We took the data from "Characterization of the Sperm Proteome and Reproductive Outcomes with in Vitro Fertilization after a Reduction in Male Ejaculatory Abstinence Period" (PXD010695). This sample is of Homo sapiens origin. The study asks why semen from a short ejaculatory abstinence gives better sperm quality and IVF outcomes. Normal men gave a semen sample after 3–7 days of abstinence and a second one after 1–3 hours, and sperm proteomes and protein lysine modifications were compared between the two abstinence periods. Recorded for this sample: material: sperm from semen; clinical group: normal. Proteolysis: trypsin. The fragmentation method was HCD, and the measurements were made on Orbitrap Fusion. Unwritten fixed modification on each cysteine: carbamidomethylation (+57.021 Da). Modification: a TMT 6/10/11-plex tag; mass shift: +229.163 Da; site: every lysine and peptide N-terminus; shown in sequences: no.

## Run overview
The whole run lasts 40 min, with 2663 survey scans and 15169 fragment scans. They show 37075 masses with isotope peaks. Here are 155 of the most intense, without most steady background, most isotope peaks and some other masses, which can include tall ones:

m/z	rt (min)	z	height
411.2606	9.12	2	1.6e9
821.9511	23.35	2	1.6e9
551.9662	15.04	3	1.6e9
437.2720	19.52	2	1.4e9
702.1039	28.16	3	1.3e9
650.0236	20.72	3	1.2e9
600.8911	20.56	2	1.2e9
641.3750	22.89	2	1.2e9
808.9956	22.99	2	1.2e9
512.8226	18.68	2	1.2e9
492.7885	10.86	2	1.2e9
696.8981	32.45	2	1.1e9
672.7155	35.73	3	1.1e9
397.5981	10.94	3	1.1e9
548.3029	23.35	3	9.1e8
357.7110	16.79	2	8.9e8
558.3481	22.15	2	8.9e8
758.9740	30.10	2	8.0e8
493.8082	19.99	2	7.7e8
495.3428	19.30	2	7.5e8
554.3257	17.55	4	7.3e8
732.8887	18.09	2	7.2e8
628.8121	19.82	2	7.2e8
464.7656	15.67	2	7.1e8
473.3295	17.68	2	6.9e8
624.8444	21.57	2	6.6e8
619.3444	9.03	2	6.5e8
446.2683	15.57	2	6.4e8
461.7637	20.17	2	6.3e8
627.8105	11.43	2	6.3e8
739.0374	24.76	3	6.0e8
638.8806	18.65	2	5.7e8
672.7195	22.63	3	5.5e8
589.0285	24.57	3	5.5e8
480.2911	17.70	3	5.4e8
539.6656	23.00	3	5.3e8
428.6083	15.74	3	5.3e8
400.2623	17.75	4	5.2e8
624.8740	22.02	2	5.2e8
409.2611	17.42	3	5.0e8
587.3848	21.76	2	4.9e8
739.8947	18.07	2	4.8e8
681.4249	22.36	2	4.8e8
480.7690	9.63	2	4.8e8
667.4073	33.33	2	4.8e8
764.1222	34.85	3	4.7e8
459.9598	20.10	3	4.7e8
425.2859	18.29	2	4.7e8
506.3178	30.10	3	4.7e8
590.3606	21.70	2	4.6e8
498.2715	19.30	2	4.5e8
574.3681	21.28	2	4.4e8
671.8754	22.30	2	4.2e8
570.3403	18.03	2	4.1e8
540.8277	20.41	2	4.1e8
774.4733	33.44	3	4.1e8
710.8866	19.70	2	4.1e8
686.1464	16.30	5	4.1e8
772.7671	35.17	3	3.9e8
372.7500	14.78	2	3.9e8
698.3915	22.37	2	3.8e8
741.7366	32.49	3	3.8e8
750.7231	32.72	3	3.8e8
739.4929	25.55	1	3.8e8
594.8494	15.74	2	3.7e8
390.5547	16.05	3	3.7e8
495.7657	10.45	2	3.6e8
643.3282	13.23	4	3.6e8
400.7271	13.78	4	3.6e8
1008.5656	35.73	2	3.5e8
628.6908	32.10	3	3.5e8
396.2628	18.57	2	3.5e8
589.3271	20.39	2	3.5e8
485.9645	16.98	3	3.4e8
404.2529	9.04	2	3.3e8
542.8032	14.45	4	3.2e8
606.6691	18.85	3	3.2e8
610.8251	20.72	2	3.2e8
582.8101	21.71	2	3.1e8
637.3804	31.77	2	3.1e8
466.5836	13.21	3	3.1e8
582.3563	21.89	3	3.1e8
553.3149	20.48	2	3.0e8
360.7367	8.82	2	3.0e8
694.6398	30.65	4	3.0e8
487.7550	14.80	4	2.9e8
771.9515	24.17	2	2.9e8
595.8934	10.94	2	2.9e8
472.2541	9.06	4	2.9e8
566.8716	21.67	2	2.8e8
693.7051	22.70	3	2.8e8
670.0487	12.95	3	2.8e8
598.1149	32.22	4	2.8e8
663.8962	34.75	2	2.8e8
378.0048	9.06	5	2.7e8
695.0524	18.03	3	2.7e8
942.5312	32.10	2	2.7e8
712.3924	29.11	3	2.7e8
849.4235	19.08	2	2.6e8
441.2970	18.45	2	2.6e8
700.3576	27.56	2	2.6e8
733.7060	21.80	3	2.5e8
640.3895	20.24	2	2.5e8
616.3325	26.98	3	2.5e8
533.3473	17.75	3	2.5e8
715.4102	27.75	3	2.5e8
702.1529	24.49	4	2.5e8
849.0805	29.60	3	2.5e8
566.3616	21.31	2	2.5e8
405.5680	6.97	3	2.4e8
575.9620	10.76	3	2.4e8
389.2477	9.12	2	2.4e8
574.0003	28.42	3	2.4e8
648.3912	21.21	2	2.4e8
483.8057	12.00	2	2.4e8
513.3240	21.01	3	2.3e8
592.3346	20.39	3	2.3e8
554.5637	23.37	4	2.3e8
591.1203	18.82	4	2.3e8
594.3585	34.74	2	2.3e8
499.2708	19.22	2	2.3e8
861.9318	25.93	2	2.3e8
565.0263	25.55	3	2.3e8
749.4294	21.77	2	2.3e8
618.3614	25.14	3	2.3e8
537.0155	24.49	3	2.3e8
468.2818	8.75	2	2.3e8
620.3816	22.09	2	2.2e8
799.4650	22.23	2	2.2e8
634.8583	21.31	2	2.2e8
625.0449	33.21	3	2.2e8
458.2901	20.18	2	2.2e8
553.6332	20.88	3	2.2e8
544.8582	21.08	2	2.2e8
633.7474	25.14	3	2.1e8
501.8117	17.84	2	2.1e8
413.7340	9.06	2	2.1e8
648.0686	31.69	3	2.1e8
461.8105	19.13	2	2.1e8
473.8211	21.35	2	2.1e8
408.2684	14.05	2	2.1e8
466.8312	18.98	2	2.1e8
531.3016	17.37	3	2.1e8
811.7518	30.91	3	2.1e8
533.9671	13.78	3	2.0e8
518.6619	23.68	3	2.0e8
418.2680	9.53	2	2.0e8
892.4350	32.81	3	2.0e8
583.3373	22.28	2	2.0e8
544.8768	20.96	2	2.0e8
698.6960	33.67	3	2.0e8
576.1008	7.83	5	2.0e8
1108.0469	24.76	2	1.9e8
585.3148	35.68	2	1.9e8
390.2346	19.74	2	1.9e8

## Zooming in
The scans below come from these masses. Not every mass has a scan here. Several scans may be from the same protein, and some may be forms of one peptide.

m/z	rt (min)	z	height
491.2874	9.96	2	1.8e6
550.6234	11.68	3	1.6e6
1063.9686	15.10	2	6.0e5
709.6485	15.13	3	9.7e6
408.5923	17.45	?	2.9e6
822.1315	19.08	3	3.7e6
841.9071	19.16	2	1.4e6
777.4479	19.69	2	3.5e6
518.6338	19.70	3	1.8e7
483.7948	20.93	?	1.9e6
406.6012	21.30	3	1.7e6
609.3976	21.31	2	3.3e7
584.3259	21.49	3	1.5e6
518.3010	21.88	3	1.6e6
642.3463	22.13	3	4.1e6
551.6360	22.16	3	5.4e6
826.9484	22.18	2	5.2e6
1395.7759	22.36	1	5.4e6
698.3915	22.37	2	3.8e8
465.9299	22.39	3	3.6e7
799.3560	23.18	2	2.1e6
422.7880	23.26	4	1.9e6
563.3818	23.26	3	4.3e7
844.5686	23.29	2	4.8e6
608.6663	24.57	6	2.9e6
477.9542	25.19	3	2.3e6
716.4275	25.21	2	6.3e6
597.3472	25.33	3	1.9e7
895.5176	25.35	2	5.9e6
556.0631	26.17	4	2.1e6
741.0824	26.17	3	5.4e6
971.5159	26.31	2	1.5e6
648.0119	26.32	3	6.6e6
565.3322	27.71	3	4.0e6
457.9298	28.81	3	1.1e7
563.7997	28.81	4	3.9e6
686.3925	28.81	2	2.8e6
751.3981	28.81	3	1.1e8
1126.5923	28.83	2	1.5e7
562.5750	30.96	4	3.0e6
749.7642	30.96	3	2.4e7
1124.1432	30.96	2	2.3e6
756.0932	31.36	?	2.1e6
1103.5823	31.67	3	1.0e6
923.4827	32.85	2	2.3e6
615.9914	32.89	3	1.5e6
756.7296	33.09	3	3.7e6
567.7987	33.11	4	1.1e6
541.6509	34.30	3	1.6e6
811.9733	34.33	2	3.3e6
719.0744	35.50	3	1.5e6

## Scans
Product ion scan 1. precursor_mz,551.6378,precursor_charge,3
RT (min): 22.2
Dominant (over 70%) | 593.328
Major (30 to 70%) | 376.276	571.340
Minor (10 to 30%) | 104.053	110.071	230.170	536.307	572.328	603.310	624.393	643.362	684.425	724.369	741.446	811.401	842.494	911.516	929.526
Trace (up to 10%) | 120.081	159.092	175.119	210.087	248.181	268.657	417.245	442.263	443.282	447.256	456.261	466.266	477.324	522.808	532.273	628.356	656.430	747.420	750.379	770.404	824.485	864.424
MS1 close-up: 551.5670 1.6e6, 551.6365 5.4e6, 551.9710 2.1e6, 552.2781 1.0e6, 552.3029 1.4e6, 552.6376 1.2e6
Ranking: {"LNGGLGTSMGCK": "90%"}
Protein: UTP--glucose-1-phosphate uridylyltransferase (UGP2, Q16851)
Labelled peaks:
* 104.053 = imm(M)
* 230.170 = intact tag
* 268.657 = y2++
* 376.276 = y1
* 536.307 = y2
* 571.340 = b4
* 593.328 = y3
* 656.430 = a5
* 684.425 = b5
* 724.369 = y4
* 741.446 = b6
* 811.401 = y5
* 824.485 = b7-H2O
* 842.494 = b7
* 911.516 = b8-H2O
* 929.526 = b8

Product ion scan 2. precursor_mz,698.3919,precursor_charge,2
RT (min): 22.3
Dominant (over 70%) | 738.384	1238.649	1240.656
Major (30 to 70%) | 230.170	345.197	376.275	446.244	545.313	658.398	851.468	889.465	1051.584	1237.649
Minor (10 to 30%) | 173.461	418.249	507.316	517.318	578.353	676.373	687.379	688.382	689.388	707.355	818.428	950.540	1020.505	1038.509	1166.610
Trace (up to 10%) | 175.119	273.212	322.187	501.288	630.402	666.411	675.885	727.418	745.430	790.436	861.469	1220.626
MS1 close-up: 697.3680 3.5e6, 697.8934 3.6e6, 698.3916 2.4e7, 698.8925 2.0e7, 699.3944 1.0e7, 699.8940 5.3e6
Ranking: {"DTVICAMK": "99%"}
Protein: Sperm acrosome membrane-associated protein 3 (SPACA3, Q8IXA5)
Labelled peaks:
* 230.170 = intact tag
* 345.197 = b1
* 376.275 = y1
* 418.249 = a2
* 446.244 = b2
* 507.316 = y2
* 517.318 = a3
* 545.313 = b3
* 578.353 = y3
* 630.402 = a4
* 658.398 = b4
* 689.388 = parent-H2O++
* 738.384 = y4
* 790.436 = a5
* 818.428 = b5
* 851.468 = y5
* 861.469 = a6
* 889.465 = b6
* 950.540 = y6
* 1020.505 = b7
* 1051.584 = y7

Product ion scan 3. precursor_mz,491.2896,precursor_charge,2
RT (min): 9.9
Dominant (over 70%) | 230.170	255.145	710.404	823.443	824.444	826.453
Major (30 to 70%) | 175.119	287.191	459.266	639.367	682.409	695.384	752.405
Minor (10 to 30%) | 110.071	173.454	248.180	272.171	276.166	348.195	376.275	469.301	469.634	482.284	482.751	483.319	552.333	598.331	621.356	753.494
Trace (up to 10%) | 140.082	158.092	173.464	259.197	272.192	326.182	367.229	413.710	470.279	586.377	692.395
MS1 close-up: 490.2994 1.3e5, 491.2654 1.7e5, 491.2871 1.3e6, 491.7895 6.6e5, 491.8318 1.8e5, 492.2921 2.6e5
Ranking: {"GPPASAPR": "99%"}
Protein: von Willebrand factor A domain-containing protein 1 (VWA1, Q6PCB0)
Labelled peaks:
* 158.092 = y1-NH3
* 175.119 = y1
* 230.170 = intact tag
* 255.145 = y2-NH3
* 259.197 = a1
* 272.171 = y2
* 287.191 = b1
* 326.182 = y3-NH3
* 348.195 = y7++
* 482.284 = parent-H2O++
* 552.333 = b4
* 598.331 = y6
* 621.356 = b5-H2O
* 639.367 = b5
* 682.409 = a6
* 692.395 = b6-H2O
* 695.384 = y7
* 710.404 = b6

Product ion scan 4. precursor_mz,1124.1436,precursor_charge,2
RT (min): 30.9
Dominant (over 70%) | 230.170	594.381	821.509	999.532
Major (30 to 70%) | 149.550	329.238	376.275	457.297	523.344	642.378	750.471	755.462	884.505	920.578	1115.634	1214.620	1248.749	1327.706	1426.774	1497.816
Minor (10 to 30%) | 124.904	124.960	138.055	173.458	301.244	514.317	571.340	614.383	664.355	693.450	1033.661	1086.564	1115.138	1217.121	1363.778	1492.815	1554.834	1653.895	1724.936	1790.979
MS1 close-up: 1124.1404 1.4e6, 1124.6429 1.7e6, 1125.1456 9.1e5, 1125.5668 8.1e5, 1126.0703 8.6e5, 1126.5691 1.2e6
Ranking: {"VQGGALEDSQLVAGVAFK": "99%"}
Protein: T-complex protein 1 subunit eta (CCT7, Q99832)
Labelled peaks:
* 230.170 = intact tag
* 301.244 = a1
* 329.238 = b1
* 376.275 = y1
* 457.297 = b2
* 514.317 = b3
* 523.344 = y2
* 571.340 = b4
* 594.381 = y3
* 614.383 = a5
* 642.378 = b5
* 693.450 = y4
* 750.471 = y5
* 755.462 = b6
* 821.509 = y6
* 884.505 = b7
* 920.578 = y7
* 999.532 = b8
* 1033.661 = y8
* 1086.564 = b9
* 1115.138 = parent-H2O++
* 1115.634 = parent-NH3++
* 1214.620 = b10
* 1248.749 = y10
* 1327.706 = b11
* 1363.778 = y11
* 1426.774 = b12
* 1492.815 = y12
* 1497.816 = b13
* 1554.834 = b14
* 1653.895 = b15
* 1724.936 = b16
* 1790.979 = y16

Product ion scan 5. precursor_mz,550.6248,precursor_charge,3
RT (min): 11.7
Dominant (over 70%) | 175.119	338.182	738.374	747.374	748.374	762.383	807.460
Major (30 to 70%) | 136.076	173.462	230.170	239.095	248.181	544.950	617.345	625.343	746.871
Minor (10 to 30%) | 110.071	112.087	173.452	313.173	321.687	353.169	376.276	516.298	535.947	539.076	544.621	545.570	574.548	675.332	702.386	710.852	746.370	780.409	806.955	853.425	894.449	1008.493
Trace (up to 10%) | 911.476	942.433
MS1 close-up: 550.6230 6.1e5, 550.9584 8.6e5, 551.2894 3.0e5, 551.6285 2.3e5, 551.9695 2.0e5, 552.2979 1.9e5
Ranking: {"ASQTYNNPVRDR": "99%"}
Protein: Dynein axonemal intermediate chain 1 (DNAI1, Q9UI46)
Labelled peaks:
* 112.087 = imm(R-NH3)
* 136.076 = imm(Y)
* 175.119 = y1
* 230.170 = intact tag
* 313.173 = y5-NH3++
* 321.687 = y5++
* 516.298 = b3
* 544.621 = parent-H2O+++
* 544.950 = parent-NH3+++
* 617.345 = b4
* 625.343 = y5-NH3
* 675.332 = y11++
* 738.374 = b11++
* 780.409 = b5
* 853.425 = y7-NH3
* 894.449 = b6
* 1008.493 = b7

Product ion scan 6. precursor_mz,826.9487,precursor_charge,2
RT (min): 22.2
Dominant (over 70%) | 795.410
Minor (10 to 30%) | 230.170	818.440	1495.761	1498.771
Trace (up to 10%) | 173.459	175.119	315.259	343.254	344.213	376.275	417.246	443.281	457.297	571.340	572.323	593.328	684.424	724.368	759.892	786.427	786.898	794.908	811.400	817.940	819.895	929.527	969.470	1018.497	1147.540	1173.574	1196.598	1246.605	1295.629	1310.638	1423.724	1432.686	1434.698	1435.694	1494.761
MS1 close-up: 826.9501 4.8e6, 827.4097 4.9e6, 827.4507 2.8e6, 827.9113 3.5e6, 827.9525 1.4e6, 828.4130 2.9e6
Same neutral mass as scan 1, in a different charge state and at about the same time. Recurring here: scan 1's b4, b5, b8, y1, y3, y4 and y5.
Ranking: {"LNGGLGTSMGCK": "99%"}
Protein: UTP--glucose-1-phosphate uridylyltransferase (UGP2, Q16851)
Labelled peaks:
* 230.170 = intact tag
* 315.259 = a1
* 343.254 = b1
* 376.275 = y1
* 457.297 = b2
* 571.340 = b4
* 593.328 = y3
* 684.424 = b5
* 724.368 = y4
* 811.400 = y5
* 817.940 = parent-H2O++
* 818.440 = parent-NH3++
* 929.527 = b8
* 969.470 = y7
* 1196.598 = y10
* 1310.638 = y11

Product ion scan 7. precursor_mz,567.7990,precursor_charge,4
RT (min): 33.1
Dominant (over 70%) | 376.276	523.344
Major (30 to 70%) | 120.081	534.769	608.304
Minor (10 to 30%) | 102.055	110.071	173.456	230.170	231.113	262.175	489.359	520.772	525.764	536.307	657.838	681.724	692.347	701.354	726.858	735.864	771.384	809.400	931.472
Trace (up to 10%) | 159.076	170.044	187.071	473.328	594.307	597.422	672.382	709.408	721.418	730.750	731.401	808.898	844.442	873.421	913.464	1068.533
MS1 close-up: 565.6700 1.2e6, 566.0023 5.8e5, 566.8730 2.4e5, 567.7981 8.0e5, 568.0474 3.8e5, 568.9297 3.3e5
Ranking: {"AIEDWSHFVSSAGEFK": "99%"}
Protein: Sperm microtubule inner protein 8 (SPMIP8, Q6URK8)
Labelled peaks:
* 102.055 = imm(E)
* 110.071 = imm(H)
* 120.081 = imm(F)
* 159.076 = internal SA
* 187.071 = internal GE
* 230.170 = intact tag
* 262.175 = y2++
* 376.276 = y1
* 523.344 = y2
* 525.764 = b7-H2O++
* 534.769 = b7++
* 608.304 = b8++
* 657.838 = b9++
* 692.347 = b10-H2O++
* 701.354 = b10++
* 709.408 = y4
* 735.864 = b11-H2O++
* 771.384 = b12-H2O++
* 808.898 = b13++
* 809.400 = b13++ 13C
* 844.442 = b5
* 873.421 = b14++
* 913.464 = b6-H2O
* 931.472 = b6
* 1068.533 = b7

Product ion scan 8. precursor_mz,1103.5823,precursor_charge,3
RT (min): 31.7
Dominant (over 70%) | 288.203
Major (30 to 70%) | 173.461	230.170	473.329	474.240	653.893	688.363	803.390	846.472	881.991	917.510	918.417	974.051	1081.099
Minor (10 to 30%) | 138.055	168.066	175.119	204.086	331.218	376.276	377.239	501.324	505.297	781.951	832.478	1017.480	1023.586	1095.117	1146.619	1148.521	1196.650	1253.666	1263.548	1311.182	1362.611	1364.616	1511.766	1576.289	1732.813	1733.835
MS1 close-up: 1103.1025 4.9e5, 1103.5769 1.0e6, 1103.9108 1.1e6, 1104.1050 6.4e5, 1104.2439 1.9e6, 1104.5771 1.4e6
Ranking: {"TLGLYGKDQQEAALVDMVN(+0.98)DGVEDLR": "90%"}
Protein: Glutathione S-transferase P (GSTP1, P09211)
Labelled peaks:
* 175.119 = y1
* 230.170 = intact tag
* 288.203 = y2
* 331.218 = b1
* 473.329 = a3
* 501.324 = b3
* 653.893 = b8++
* 688.363 = y6
* 781.951 = b10++
* 803.390 = y7
* 846.472 = b11++
* 881.991 = b12++
* 917.510 = b13++
* 918.417 = y8
* 974.051 = b14++
* 1017.480 = y9
* 1023.586 = b15++
* 1081.099 = b16++
* 1146.619 = b17++
* 1148.521 = y10
* 1253.666 = b19++
* 1263.548 = y11
* 1311.182 = b20++
* 1362.611 = y12

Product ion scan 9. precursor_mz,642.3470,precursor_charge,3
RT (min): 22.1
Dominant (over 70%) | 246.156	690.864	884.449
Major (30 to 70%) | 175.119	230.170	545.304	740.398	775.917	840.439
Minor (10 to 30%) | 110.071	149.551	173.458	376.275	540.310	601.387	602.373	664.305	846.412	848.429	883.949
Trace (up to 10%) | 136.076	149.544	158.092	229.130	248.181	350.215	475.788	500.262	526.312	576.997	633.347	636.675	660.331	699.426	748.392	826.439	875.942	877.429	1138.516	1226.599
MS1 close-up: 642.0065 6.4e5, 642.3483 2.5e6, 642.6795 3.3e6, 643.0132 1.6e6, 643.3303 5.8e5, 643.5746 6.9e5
Ranking: {"AEKYEWDVAEAR": "99%"}
Protein: Elongation factor 2 (EEF2, P13639)
Labelled peaks:
* 136.076 = imm(Y)
* 158.092 = y1-NH3
* 175.119 = y1
* 229.130 = y2-NH3
* 230.170 = intact tag
* 246.156 = y2
* 475.788 = b4++
* 540.310 = b5++
* 545.304 = y5
* 633.347 = b6++
* 660.331 = y6
* 690.864 = b7++
* 740.398 = b8++
* 748.392 = y10++
* 775.917 = b9++
* 840.439 = b10++
* 846.412 = y7
* 1138.516 = y9

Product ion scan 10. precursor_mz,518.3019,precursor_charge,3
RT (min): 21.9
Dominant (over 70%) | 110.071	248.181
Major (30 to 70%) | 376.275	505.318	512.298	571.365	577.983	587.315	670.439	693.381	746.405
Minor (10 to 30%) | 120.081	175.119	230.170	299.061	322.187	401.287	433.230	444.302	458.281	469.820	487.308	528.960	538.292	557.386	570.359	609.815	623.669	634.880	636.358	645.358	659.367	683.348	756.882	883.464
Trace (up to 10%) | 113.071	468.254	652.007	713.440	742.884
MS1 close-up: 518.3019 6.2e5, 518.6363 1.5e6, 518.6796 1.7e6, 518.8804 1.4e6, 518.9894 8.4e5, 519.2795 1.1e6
Ranking: {"EVIVHTEDIIR": "99%"}
Protein: Exocyst complex component 6 (EXOC6, Q8TAG9)
Labelled peaks:
* 110.071 = imm(H)
* 175.119 = y1
* 230.170 = intact tag
* 401.287 = y3
* 433.230 = y7-H2O++
* 458.281 = b2
* 512.298 = parent-H2O+++
* 571.365 = b3
* 645.358 = y5
* 670.439 = b4
* 746.405 = y6
* 883.464 = y7

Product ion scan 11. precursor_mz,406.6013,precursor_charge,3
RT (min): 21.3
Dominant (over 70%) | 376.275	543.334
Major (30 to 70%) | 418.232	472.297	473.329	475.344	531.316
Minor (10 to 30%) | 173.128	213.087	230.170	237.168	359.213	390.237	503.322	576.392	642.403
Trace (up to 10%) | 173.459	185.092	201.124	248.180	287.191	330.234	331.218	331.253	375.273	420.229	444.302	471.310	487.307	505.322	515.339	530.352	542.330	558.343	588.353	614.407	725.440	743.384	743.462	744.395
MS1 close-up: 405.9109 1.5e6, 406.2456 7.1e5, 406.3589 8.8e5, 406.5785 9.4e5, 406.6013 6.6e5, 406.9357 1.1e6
Ranking: {"EIAVTVK": "99%"}
Protein: T-complex protein 1 subunit eta (CCT7, Q99832) (or a close relative)
Labelled peaks:
* 173.128 = internal VT-CO
* 201.124 = internal VT
* 230.170 = intact tag
* 331.218 = a1
* 359.213 = b1
* 376.275 = y1
* 444.302 = a2
* 472.297 = b2
* 475.344 = y2
* 515.339 = a3
* 543.334 = b3
* 576.392 = y3
* 614.407 = a4
* 642.403 = b4
* 725.440 = b5-H2O

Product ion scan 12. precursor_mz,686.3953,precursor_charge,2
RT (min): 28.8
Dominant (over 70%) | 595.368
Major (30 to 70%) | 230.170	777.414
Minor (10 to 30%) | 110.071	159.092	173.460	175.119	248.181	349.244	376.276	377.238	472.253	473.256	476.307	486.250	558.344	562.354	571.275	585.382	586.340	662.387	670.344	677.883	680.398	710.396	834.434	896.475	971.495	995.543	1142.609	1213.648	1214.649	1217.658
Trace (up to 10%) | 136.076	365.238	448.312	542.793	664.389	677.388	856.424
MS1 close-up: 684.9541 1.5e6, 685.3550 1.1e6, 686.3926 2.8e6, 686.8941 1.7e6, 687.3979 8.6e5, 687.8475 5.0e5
Ranking: {"FVWN(+0.98)GHLLR": "90%"}
Protein: Phosphatidylinositol-3-phosphatase SAC1 (SACM1L, Q9NTJ5)
Labelled peaks:
* 110.071 = imm(H)
* 159.092 = imm(W)
* 175.119 = y1
* 230.170 = intact tag
* 349.244 = a1
* 377.238 = b1
* 448.312 = a2
* 476.307 = b2
* 486.250 = b6++
* 542.793 = b7++
* 595.368 = y5
* 662.387 = b3
* 677.388 = parent-H2O++
* 677.883 = parent-NH3++
* 710.396 = y6
* 777.414 = b4
* 834.434 = b5
* 896.475 = y7
* 971.495 = b6
* 995.543 = y8

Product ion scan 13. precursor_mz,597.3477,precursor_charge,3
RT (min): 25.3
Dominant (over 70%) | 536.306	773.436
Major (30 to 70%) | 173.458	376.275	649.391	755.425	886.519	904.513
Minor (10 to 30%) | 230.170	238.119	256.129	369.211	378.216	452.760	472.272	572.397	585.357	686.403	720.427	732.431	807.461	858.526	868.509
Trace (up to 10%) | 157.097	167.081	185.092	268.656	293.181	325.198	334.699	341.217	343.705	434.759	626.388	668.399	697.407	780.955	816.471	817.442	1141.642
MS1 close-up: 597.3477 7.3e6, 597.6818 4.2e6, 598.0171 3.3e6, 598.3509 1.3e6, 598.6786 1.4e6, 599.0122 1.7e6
Ranking: {"NQLTSLPSAICK": "99%"}
Protein: Protein flightless-1 homolog (FLII, Q13045)
Labelled peaks:
* 157.097 = internal PS-CO
* 167.081 = internal PS-H2O
* 185.092 = internal PS
* 230.170 = intact tag
* 238.119 = internal PSA-H2O
* 256.129 = internal PSA
* 268.656 = y2++
* 325.198 = y3++
* 369.211 = internal LPSA
* 376.275 = y1
* 452.760 = y6++
* 472.272 = b2
* 536.306 = y2
* 585.357 = b3
* 649.391 = y3
* 668.399 = b4-H2O
* 686.403 = b4
* 720.427 = y4
* 755.425 = b5-H2O
* 773.436 = b5
* 807.461 = y5
* 858.526 = a6
* 868.509 = b6-H2O
* 886.519 = b6
* 904.513 = y6
* 1141.642 = b9

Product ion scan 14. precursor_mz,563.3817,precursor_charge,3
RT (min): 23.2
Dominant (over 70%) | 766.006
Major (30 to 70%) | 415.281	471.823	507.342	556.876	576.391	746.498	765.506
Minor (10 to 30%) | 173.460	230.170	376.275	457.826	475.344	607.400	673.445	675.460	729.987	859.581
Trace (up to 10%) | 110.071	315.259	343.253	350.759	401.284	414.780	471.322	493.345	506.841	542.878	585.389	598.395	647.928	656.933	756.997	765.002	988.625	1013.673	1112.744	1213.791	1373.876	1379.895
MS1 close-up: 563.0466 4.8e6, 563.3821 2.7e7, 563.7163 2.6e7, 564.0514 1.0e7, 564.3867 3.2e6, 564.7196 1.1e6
Compared with scan 11, this peptide measures about 470.34 Da heavier. Shared peaks include that scan's y1, y2 and y3. Shifted by that mass: that scan's b3 to 1013.673 (b5 here), b4 to 1112.744 (b6 here).
Ranking: {"IKEIAVTVK": "99%"}
Protein: T-complex protein 1 subunit eta (CCT7, Q99832)
Labelled peaks:
* 230.170 = intact tag
* 315.259 = a1
* 343.253 = b1
* 350.759 = b2++
* 376.275 = y1
* 415.281 = b3++
* 471.823 = b4++
* 475.344 = y2
* 507.342 = b5++
* 556.876 = b6++
* 576.391 = y3
* 598.395 = b7-H2O++
* 607.400 = b7++
* 647.928 = b8-H2O++
* 656.933 = b8++
* 673.445 = y8++
* 675.460 = y4
* 746.498 = y5
* 859.581 = y6
* 988.625 = y7
* 1013.673 = b5
* 1112.744 = b6
* 1213.791 = b7

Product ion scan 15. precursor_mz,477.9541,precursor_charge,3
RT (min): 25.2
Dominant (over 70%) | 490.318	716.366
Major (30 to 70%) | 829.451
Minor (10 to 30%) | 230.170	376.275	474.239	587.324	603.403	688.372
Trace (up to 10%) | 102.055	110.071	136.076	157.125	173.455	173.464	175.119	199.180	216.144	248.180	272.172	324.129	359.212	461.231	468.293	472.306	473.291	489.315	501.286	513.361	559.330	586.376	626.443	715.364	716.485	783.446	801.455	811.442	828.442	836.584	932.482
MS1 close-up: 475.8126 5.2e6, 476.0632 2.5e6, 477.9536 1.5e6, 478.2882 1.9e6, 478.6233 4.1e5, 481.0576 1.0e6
Ranking: {"EDLELINK": "99%"}
Protein: Mevalonate kinase (MVK, Q03426)
Labelled peaks:
* 102.055 = imm(E)
* 230.170 = intact tag
* 359.212 = b1
* 376.275 = y1
* 472.306 = y2-H2O
* 473.291 = y2-NH3
* 474.239 = b2
* 490.318 = y2
* 559.330 = a3
* 586.376 = y3-NH3
* 587.324 = b3
* 603.403 = y3
* 688.372 = a4
* 716.366 = b4
* 716.485 = y4
* 801.455 = a5
* 811.442 = b5-H2O
* 829.451 = b5

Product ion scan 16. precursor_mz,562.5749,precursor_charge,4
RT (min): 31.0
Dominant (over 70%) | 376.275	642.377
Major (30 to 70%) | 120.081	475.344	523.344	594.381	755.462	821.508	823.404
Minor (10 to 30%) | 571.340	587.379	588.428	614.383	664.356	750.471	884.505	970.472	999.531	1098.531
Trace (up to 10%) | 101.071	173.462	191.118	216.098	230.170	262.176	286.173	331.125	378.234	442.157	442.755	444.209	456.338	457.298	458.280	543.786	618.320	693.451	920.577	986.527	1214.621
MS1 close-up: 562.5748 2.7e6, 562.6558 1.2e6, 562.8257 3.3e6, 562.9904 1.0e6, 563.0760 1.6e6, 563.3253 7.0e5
The same neutral mass as scan 4, in a different charge state and at about the same time. Recurring here: that scan's b10, y1, y2, y3, y4, y5, y6 and y7.
Ranking: {"VQGGALEDSQLVAGVAFK": "99%"}
Protein: T-complex protein 1 subunit eta (CCT7, Q99832)
Labelled peaks:
* 101.071 = imm(Q)
* 120.081 = imm(F)
* 216.098 = internal SQ
* 230.170 = intact tag
* 262.176 = y2++
* 331.125 = internal DSQ
* 376.275 = y1
* 444.209 = internal DSQL
* 457.298 = b2
* 523.344 = y2
* 571.340 = b4
* 594.381 = y3
* 614.383 = a5
* 642.377 = b5
* 693.451 = y4
* 750.471 = y5
* 755.462 = b6
* 821.508 = y6
* 884.505 = b7
* 920.577 = y7
* 999.531 = b8
* 1214.621 = b10
Likely interfering peptide: LDYSDFQIVK (3+, m/z 562.66): b2 458.280, y2 475.344, y3 588.428, b5 823.404, b6 970.472, b7 1098.531

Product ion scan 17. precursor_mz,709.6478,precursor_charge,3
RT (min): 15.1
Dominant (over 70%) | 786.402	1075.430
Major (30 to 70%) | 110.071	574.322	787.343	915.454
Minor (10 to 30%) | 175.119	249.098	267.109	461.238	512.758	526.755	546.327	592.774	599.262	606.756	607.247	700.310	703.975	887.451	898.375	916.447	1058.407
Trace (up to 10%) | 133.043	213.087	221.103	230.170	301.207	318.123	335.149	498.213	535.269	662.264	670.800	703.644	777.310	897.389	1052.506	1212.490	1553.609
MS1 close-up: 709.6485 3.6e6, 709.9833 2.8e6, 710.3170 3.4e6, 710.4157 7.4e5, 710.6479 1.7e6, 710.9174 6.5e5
Ranking: {"ACLPDEHCQSTTYCR": "99%"}
Protein: Sperm microtubule inner protein 8 (SPMIP8, Q6URK8)
Labelled peaks:
* 110.071 = imm(H)
* 133.043 = imm(C(cam))
* 175.119 = y1
* 213.087 = internal PD
* 230.170 = intact tag
* 249.098 = internal EH-H2O
* 267.109 = internal EH
* 301.207 = b1
* 318.123 = y2-NH3
* 335.149 = y2
* 461.238 = b2
* 498.213 = y3
* 526.755 = b7++
* 546.327 = a3
* 574.322 = b3
* 599.262 = y4
* 662.264 = y10-H2O++
* 670.800 = b9++
* 700.310 = y5
* 703.644 = parent-H2O+++
* 703.975 = parent-NH3+++
* 777.310 = y12++
* 786.402 = b5
* 787.343 = y6
* 897.389 = y7-H2O
* 898.375 = y7-NH3
* 1052.506 = b7
* 1058.407 = y8-NH3
* 1075.430 = y8
* 1212.490 = y9
* 1553.609 = y12

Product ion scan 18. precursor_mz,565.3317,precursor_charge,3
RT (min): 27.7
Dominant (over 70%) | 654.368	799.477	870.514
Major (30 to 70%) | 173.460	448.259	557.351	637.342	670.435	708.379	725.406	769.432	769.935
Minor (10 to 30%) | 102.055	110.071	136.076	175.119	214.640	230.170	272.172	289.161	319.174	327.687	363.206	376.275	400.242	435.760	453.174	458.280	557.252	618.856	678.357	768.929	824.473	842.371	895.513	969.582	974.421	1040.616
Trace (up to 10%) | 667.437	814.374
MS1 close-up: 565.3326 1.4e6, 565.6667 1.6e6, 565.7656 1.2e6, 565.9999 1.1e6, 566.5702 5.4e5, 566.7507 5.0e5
Ranking: {"LDVLEAVAPERPR": "99%"}
Protein: Zinc finger MYND domain-containing protein 10 (ZMYND10, O75800)
Labelled peaks:
* 102.055 = imm(E)
* 175.119 = y1
* 214.640 = y3++
* 230.170 = intact tag
* 272.172 = y2
* 319.174 = y5-NH3++
* 327.687 = y5++
* 363.206 = y6++
* 448.259 = y8++
* 458.280 = b2
* 557.351 = b3
* 618.856 = y11++
* 637.342 = y5-NH3
* 654.368 = y5
* 670.435 = b4
* 708.379 = y6-NH3
* 725.406 = y6
* 799.477 = b5
* 824.473 = y7
* 870.514 = b6
* 895.513 = y8
* 969.582 = b7
* 1040.616 = b8

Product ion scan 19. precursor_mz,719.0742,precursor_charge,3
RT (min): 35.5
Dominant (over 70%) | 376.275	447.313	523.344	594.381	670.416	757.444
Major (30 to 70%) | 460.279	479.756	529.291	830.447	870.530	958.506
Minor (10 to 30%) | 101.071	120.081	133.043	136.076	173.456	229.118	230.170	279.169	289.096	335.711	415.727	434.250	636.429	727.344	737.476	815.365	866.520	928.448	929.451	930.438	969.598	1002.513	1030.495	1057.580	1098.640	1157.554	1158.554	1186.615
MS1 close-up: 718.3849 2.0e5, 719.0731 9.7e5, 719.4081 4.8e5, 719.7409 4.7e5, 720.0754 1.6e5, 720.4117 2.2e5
Ranking: {"MVPLCQVEVLYFAK": "99%"}
Protein: Molybdopterin synthase sulfur carrier subunit (MOCS2, O96033)
Labelled peaks:
* 101.071 = imm(Q)
* 120.081 = imm(F)
* 133.043 = imm(C(cam))
* 136.076 = imm(Y)
* 229.118 = internal VE
* 230.170 = intact tag
* 289.096 = internal CQ
* 376.275 = y1
* 447.313 = y2
* 460.279 = b2
* 594.381 = y3
* 670.416 = b4
* 727.344 = internal PLCQVE
* 757.444 = y4
* 830.447 = b5
* 870.530 = y5
* 958.506 = b6
* 969.598 = y6
* 1057.580 = b7
* 1098.640 = y7
* 1186.615 = b8

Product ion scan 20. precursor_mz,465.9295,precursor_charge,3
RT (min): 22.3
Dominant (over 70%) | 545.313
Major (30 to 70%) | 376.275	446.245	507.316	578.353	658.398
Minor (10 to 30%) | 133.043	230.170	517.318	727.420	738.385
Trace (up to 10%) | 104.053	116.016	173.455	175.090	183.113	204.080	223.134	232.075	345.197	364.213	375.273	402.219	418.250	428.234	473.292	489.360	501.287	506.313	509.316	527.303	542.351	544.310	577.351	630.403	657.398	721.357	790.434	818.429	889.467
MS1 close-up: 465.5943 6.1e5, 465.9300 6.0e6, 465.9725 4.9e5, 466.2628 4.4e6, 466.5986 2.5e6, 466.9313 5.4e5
Same neutral mass as scan 2, in a different charge state and at about the same time. Recurring here: scan 2's b3, b4, b5, b6, y1, y2, y3 and y4.
Ranking: {"DTVICAMK": "99%"}
Protein: Sperm acrosome membrane-associated protein 3 (SPACA3, Q8IXA5)
Labelled peaks:
* 104.053 = imm(M)
* 133.043 = imm(C(cam))
* 204.080 = internal CA-CO
* 230.170 = intact tag
* 232.075 = internal CA
* 345.197 = b1
* 376.275 = y1
* 418.250 = a2
* 428.234 = b2-H2O
* 446.245 = b2
* 507.316 = y2
* 517.318 = a3
* 527.303 = b3-H2O
* 545.313 = b3
* 578.353 = y3
* 630.403 = a4
* 658.398 = b4
* 721.357 = y4-NH3
* 738.385 = y4
* 790.434 = a5
* 818.429 = b5
* 889.467 = b6

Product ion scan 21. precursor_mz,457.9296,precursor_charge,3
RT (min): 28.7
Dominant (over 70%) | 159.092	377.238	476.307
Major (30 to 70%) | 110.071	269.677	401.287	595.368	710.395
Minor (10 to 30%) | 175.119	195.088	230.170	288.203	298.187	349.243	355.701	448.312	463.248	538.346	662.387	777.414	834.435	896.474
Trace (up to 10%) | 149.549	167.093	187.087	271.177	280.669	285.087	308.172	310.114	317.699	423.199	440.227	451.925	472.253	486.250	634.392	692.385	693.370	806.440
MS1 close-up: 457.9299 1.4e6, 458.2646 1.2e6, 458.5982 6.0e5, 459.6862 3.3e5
Same neutral mass as scan 12, in a different charge state and at about the same time. Shared peaks include scan 12's b3, b4, b5, b6++, y1, y5, y6 and y7.
Ranking: {"FVWN(+0.98)GHLLR": "99%"}
Protein: Phosphatidylinositol-3-phosphatase SAC1 (SACM1L, Q9NTJ5)
Labelled peaks:
* 110.071 = imm(H)
* 159.092 = imm(W)
* 167.093 = internal GH-CO
* 175.119 = y1
* 195.088 = internal GH
* 230.170 = intact tag
* 269.677 = y4++
* 271.177 = y2-NH3
* 288.203 = y2
* 298.187 = y5++
* 308.172 = internal GHL
* 310.114 = internal N(+0.98)GH
* 349.243 = a1
* 355.701 = y6++
* 377.238 = b1
* 401.287 = y3
* 423.199 = internal N(+0.98)GHL
* 440.227 = y7-NH3++
* 448.312 = a2
* 451.925 = parent-H2O+++
* 476.307 = b2
* 486.250 = b6++
* 538.346 = y4
* 595.368 = y5
* 634.392 = a3
* 662.387 = b3
* 693.370 = y6-NH3
* 710.395 = y6
* 777.414 = b4
* 806.440 = a5
* 834.435 = b5
* 896.474 = y7

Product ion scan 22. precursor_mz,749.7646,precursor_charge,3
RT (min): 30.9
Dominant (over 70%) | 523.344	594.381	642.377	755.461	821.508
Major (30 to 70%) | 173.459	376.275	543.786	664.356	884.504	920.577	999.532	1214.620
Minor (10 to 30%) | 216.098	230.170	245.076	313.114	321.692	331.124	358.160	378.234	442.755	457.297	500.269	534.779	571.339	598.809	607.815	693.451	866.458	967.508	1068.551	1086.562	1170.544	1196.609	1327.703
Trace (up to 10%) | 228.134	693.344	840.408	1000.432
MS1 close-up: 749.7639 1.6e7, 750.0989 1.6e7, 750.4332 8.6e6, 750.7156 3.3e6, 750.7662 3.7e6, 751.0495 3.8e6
The same neutral mass as scan 4, in a different charge state and at about the same time. Recurring here: scan 4's b10, b11, y1, y2, y3, y4, y6 and y7.
Ranking: {"VQGGALEDSQLVAGVAFK": "99%"}
Protein: T-complex protein 1 subunit eta (CCT7, Q99832)
Labelled peaks:
* 216.098 = internal SQ
* 228.134 = internal VAG
* 230.170 = intact tag
* 245.076 = internal ED
* 313.114 = internal DSQ-H2O
* 331.124 = internal DSQ
* 358.160 = internal LED
* 376.275 = y1
* 457.297 = b2
* 523.344 = y2
* 571.339 = b4
* 594.381 = y3
* 642.377 = b5
* 693.451 = y4
* 755.461 = b6
* 821.508 = y6
* 884.504 = b7
* 920.577 = y7
* 999.532 = b8
* 1068.551 = b9-H2O
* 1086.562 = b9
* 1196.609 = b10-H2O
* 1214.620 = b10
* 1327.703 = b11
Likely interfering peptide: YGQDFCLGITGGFDNK (3+, m/z 750.72): b4 693.344, b5 840.408, y6 866.458, y7 967.508, b8 1170.544

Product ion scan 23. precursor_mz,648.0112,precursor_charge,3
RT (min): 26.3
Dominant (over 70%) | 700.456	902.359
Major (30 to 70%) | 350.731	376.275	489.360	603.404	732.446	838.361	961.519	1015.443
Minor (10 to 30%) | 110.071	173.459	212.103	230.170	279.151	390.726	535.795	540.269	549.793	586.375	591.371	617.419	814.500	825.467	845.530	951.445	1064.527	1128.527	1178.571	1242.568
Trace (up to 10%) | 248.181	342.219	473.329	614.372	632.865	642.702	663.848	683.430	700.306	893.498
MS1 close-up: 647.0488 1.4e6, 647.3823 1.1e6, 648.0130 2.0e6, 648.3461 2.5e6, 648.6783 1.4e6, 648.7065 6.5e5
Ranking: {"M(+15.99)YCSDLLNPNLK": "99%"}
Protein: Sperm acrosome membrane-associated protein 3 (SPACA3, Q8IXA5)
Labelled peaks:
* 212.103 = internal NP
* 230.170 = intact tag
* 342.219 = y4-NH3++
* 350.731 = y4++
* 376.275 = y1
* 489.360 = y2
* 540.269 = b2
* 586.375 = y3-NH3
* 603.404 = y3
* 683.430 = y4-NH3
* 700.306 = b3
* 700.456 = y4
* 814.500 = y5
* 838.361 = b5-CH4SO
* 902.359 = b5
* 951.445 = b6-CH4SO
* 1015.443 = b6
* 1064.527 = b7-CH4SO
* 1128.527 = b7
* 1178.571 = b8-CH4SO
* 1242.568 = b8

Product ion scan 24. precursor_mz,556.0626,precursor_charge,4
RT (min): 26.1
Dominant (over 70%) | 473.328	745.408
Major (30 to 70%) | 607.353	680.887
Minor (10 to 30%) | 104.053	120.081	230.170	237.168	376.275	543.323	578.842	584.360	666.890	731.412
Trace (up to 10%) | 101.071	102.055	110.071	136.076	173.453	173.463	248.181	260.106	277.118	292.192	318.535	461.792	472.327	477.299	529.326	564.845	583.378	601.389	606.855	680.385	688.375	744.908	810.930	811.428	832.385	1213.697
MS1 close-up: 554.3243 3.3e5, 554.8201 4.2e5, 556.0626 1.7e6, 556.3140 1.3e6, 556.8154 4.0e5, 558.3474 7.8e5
Ranking: {"KTFSYAGFEMQPK": "99%"}
Protein: T-complex protein 1 subunit eta (CCT7, Q99832)
Labelled peaks:
* 101.071 = imm(Q)
* 102.055 = imm(E)
* 104.053 = imm(M)
* 120.081 = imm(F)
* 136.076 = imm(Y)
* 230.170 = intact tag
* 237.168 = y2++
* 260.106 = internal MQ
* 277.118 = internal FE
* 376.275 = y1
* 461.792 = b4++
* 473.328 = y2
* 543.323 = b5++
* 578.842 = b6++
* 583.378 = y3-H2O
* 584.360 = y3-NH3
* 601.389 = y3
* 607.353 = b7++
* 680.887 = b8++
* 745.408 = b9++
* 810.930 = b10++
* 811.428 = b10++ 13C
* 1213.697 = b7

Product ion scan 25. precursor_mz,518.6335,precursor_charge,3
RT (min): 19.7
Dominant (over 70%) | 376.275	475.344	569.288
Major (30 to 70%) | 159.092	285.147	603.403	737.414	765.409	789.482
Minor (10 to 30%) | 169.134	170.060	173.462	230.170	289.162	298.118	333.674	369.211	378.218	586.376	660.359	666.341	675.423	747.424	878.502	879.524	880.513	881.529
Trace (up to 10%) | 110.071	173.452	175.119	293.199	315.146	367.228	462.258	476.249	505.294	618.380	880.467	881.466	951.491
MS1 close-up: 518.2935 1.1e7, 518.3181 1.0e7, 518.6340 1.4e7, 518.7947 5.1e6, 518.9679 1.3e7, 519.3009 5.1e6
Ranking: {"HSDPVWQVK": "99%"}
Protein: Dynein axonemal intermediate chain 1 (DNAI1, Q9UI46)
Labelled peaks:
* 110.071 = imm(H)
* 159.092 = imm(W)
* 230.170 = intact tag
* 285.147 = b3++
* 315.146 = internal WQ
* 333.674 = b4++
* 367.228 = b1
* 376.275 = y1
* 475.344 = y2
* 476.249 = b6++
* 569.288 = b3
* 586.376 = y3-NH3
* 603.403 = y3
* 666.341 = b4
* 737.414 = a5
* 765.409 = b5
* 789.482 = y4
* 951.491 = b6

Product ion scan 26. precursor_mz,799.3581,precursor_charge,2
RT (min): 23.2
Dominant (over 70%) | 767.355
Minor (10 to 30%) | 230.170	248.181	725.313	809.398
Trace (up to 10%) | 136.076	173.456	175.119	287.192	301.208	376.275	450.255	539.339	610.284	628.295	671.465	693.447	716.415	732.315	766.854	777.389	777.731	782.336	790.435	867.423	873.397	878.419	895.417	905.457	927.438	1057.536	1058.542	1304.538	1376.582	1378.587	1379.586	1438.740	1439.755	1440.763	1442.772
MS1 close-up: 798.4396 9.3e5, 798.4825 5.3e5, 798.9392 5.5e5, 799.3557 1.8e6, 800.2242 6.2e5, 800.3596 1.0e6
Ranking: {"GYCN(+0.98)GLMSYM(+15.99)R": "50%", "GYCN(+0.98)GLM(+15.99)SYMR": "50%"}
Positional isomers that this scan does not fully resolve.
Protein: Probable inactive ribonuclease-like protein 13 (RNASE13, Q5GAN3)
Labelled peaks for the leading candidate:
* 136.076 = imm(Y)
* 175.119 = y1
* 230.170 = intact tag
* 287.192 = b1
* 450.255 = b2
* 610.284 = b3
* 725.313 = b4
* 767.355 = parent-CH4SO++
* 782.336 = b5
* 809.398 = y7-CH4SO
* 867.423 = a6
* 873.397 = y7
* 895.417 = b6

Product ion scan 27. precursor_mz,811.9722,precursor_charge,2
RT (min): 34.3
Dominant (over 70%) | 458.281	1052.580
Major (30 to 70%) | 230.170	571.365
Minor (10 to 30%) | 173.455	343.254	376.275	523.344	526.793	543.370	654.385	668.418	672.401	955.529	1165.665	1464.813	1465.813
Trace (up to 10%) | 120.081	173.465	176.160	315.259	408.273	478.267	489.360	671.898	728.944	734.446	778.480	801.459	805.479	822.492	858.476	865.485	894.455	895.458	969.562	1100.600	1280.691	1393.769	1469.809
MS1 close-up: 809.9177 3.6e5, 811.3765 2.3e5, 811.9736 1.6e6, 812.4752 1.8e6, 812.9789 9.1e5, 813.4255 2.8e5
Ranking: {"LDLPPGFMFK": "99%"}
Protein: Myc box-dependent-interacting protein 1 (BIN1, O00499)
Labelled peaks:
* 120.081 = imm(F)
* 230.170 = intact tag
* 315.259 = a1
* 343.254 = b1
* 376.275 = y1
* 458.281 = b2
* 478.267 = y6++
* 523.344 = y2
* 526.793 = y7++
* 543.370 = a3
* 571.365 = b3
* 654.385 = y3
* 668.418 = b4
* 801.459 = y4
* 822.492 = b6
* 858.476 = y5
* 955.529 = y6
* 969.562 = b7
* 1052.580 = y7
* 1100.600 = b8
* 1165.665 = y8
* 1280.691 = y9

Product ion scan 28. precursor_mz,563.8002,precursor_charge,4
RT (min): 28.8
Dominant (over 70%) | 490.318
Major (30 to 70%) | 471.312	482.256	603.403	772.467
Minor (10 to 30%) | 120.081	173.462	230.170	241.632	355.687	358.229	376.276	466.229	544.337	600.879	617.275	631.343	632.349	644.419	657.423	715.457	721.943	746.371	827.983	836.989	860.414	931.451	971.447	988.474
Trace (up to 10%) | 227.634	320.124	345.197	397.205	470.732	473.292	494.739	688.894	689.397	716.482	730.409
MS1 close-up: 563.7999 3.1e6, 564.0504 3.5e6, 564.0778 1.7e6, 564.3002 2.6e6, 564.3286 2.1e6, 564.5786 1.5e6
Ranking: {"QLCDNAGFDATNILNK": "99%"}
Protein: T-complex protein 1 subunit eta (CCT7, Q99832)
Labelled peaks:
* 120.081 = imm(F)
* 230.170 = intact tag
* 320.124 = internal GFD
* 358.229 = b1
* 376.276 = y1
* 471.312 = b2
* 473.292 = y2-NH3
* 490.318 = y2
* 603.403 = y3
* 631.343 = b3
* 716.482 = y4
* 746.371 = b4
* 860.414 = b5
* 931.451 = b6
* 971.447 = b7-NH3
* 988.474 = b7

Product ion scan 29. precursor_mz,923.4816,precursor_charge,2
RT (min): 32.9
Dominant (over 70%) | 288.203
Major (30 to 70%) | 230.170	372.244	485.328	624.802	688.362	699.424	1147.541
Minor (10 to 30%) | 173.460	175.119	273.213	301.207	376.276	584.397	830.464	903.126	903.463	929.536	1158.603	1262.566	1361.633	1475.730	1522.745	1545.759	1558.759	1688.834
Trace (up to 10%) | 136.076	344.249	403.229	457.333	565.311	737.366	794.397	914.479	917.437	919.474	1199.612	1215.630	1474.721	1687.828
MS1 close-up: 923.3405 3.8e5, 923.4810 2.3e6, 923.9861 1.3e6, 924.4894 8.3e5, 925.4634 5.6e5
Compared with scan 8, the neutral mass is about 1462.78 Da lighter. The peaks in common include scan 8's y1, y2 and y6.
Ranking: {"AALVDMVNDGVEDLR": "99%"}
Protein: Glutathione S-transferase P (GSTP1, P09211)
Labelled peaks:
* 175.119 = y1
* 230.170 = intact tag
* 273.213 = a1
* 288.203 = y2
* 301.207 = b1
* 344.249 = a2
* 372.244 = b2
* 403.229 = y3
* 457.333 = a3
* 485.328 = b3
* 584.397 = b4
* 688.362 = y6
* 699.424 = b5
* 830.464 = b6
* 914.479 = parent-H2O++
* 917.437 = y8
* 929.536 = b7
* 1147.541 = y10
* 1158.603 = b9
* 1215.630 = b10
* 1262.566 = y11
* 1361.633 = y12
* 1474.721 = y13
* 1475.730 = y13 13C
* 1545.759 = y14
* 1558.759 = b13

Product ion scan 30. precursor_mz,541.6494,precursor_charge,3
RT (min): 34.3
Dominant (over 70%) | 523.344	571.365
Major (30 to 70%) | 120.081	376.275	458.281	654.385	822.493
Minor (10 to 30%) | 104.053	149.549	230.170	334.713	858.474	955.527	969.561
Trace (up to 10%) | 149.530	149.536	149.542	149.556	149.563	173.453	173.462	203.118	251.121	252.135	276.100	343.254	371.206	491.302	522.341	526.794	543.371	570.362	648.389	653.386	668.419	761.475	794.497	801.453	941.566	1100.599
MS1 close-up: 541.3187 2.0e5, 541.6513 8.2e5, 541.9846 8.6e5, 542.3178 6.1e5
The same neutral mass as scan 27, at another charge and at about the same time. The peaks in common include that scan's b8, y1, y2, y3, y4, y5, y6 and y7++.
Ranking: {"LDLPPGFMFK": "99%"}
Protein: Myc box-dependent-interacting protein 1 (BIN1, O00499)
Labelled peaks:
* 104.053 = imm(M)
* 120.081 = imm(F)
* 230.170 = intact tag
* 252.135 = internal PPG
* 343.254 = b1
* 376.275 = y1
* 458.281 = b2
* 523.344 = y2
* 526.794 = y7++
* 543.371 = a3
* 571.365 = b3
* 654.385 = y3
* 668.419 = b4
* 794.497 = a6
* 801.453 = y4
* 822.493 = b6
* 858.474 = y5
* 941.566 = a7
* 955.527 = y6
* 969.561 = b7
* 1100.599 = b8

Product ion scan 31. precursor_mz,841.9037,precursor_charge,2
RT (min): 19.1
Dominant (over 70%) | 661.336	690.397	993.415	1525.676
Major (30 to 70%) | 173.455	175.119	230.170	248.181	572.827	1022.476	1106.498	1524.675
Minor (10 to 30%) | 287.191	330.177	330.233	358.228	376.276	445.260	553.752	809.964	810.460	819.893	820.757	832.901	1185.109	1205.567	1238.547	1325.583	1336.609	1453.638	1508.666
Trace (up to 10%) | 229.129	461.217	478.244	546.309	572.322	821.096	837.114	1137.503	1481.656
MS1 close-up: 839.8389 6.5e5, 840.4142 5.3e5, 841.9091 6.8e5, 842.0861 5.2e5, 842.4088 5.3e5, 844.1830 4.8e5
Ranking: {"GASTDCGDLVMTAR": "99%"}
Protein: 2-5A-dependent ribonuclease (RNASEL, Q05823)
Labelled peaks:
* 175.119 = y1
* 229.129 = y2-NH3
* 230.170 = intact tag
* 287.191 = b1
* 330.177 = y3-NH3
* 330.233 = a2
* 358.228 = b2
* 445.260 = b3
* 461.217 = y4-NH3
* 478.244 = y4
* 546.309 = b4
* 661.336 = b5
* 690.397 = y6
* 832.901 = parent-H2O++
* 993.415 = b8
* 1022.476 = y9
* 1106.498 = b9
* 1137.503 = y10
* 1205.567 = b10
* 1238.547 = y11
* 1325.583 = y12
* 1336.609 = b11

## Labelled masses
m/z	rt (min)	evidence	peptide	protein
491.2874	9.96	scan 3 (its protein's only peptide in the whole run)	GPPASAPR	VWA1 (rests on one peptide)
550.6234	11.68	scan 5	ASQTYNNPVRDR	DNAI1
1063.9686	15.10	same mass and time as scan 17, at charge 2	ACLPDEHCQSTTYCR	SPMIP8
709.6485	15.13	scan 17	ACLPDEHCQSTTYCR	SPMIP8
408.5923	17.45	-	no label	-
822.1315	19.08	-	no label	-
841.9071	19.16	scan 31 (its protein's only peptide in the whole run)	GASTDCGDLVMTAR	RNASEL (rests on one peptide)
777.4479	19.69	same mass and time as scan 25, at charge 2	HSDPVWQVK	DNAI1
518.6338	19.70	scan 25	HSDPVWQVK	DNAI1
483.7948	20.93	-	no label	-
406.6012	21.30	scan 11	EIAVTVK	CCT7 (or a close relative)
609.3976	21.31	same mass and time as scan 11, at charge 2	EIAVTVK	CCT7 (or a close relative)
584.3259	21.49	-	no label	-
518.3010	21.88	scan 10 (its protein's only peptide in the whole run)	EVIVHTEDIIR	EXOC6 (rests on one peptide)
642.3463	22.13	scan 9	AEKYEWDVAEAR	EEF2
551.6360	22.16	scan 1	LNGGLGTSMGCK	UGP2
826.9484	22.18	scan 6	LNGGLGTSMGCK	UGP2
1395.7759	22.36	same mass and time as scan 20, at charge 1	DTVICAMK	SPACA3
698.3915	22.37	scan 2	DTVICAMK	SPACA3
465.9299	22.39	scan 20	DTVICAMK	SPACA3
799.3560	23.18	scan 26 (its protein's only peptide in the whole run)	GYCN(+0.98)GLMSYM(+15.99)R (site uncertain)	RNASE13 (rests on one peptide)
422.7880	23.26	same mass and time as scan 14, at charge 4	IKEIAVTVK	CCT7
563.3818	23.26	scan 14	IKEIAVTVK	CCT7
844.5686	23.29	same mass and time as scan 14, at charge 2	IKEIAVTVK	CCT7
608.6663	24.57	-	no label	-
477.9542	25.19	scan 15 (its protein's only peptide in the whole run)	EDLELINK	MVK (rests on one peptide)
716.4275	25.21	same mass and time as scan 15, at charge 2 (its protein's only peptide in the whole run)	EDLELINK	MVK (rests on one peptide)
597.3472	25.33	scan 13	NQLTSLPSAICK	FLII
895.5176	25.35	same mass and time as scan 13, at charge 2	NQLTSLPSAICK	FLII
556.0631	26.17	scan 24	KTFSYAGFEMQPK	CCT7
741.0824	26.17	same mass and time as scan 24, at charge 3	KTFSYAGFEMQPK	CCT7
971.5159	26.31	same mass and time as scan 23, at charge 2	M(+15.99)YCSDLLNPNLK	SPACA3
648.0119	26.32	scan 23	M(+15.99)YCSDLLNPNLK	SPACA3
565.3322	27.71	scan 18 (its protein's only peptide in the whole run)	LDVLEAVAPERPR	ZMYND10 (rests on one peptide)
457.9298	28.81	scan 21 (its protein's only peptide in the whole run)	FVWN(+0.98)GHLLR	SACM1L (rests on one peptide)
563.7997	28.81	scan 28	QLCDNAGFDATNILNK	CCT7
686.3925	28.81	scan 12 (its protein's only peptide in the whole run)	FVWN(+0.98)GHLLR	SACM1L (rests on one peptide)
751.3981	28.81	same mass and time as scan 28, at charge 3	QLCDNAGFDATNILNK	CCT7
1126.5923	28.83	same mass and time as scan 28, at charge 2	QLCDNAGFDATNILNK	CCT7
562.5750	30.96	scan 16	VQGGALEDSQLVAGVAFK	CCT7
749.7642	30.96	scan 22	VQGGALEDSQLVAGVAFK	CCT7
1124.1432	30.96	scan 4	VQGGALEDSQLVAGVAFK	CCT7
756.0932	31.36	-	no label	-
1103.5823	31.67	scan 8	TLGLYGKDQQEAALVDMVN(+0.98)DGVEDLR	GSTP1
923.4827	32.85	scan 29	AALVDMVNDGVEDLR	GSTP1
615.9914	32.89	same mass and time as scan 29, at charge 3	AALVDMVNDGVEDLR	GSTP1
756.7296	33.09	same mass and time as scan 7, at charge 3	AIEDWSHFVSSAGEFK	SPMIP8
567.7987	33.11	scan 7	AIEDWSHFVSSAGEFK	SPMIP8
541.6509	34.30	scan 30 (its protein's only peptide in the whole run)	LDLPPGFMFK	BIN1 (rests on one peptide)
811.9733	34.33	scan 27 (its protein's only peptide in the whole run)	LDLPPGFMFK	BIN1 (rests on one peptide)
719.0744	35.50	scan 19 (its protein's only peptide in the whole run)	MVPLCQVEVLYFAK	MOCS2 (rests on one peptide)

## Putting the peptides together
- Scans 2, 20 and 23: 2 peptides of Sperm acrosome membrane-associated protein 3 (SPACA3, Q8IXA5). These scans cover residues 164-183 of its 215 residues.
- Scans 4, 11, 14, 16, 22, 24 and 28: 5 peptides of T-complex protein 1 subunit eta (CCT7, Q99832). These scans cover residues 136-144, 200-230 and 448-463 of its 543 residues. 1 of the peptides could also come from a close relative.
- Scans 5 and 25: 2 peptides of Dynein axonemal intermediate chain 1 (DNAI1, Q9UI46). These scans cover residues 198-209 and 431-439 of its 699 residues.
- Scans 7 and 17: 2 peptides of Sperm microtubule inner protein 8 (SPMIP8, Q6URK8). These scans cover residues 59-73 and 131-146 of its 216 residues.
- Scans 8 and 29: 2 peptides of Glutathione S-transferase P (GSTP1, P09211). These scans cover residues 76-101 of its 210 residues.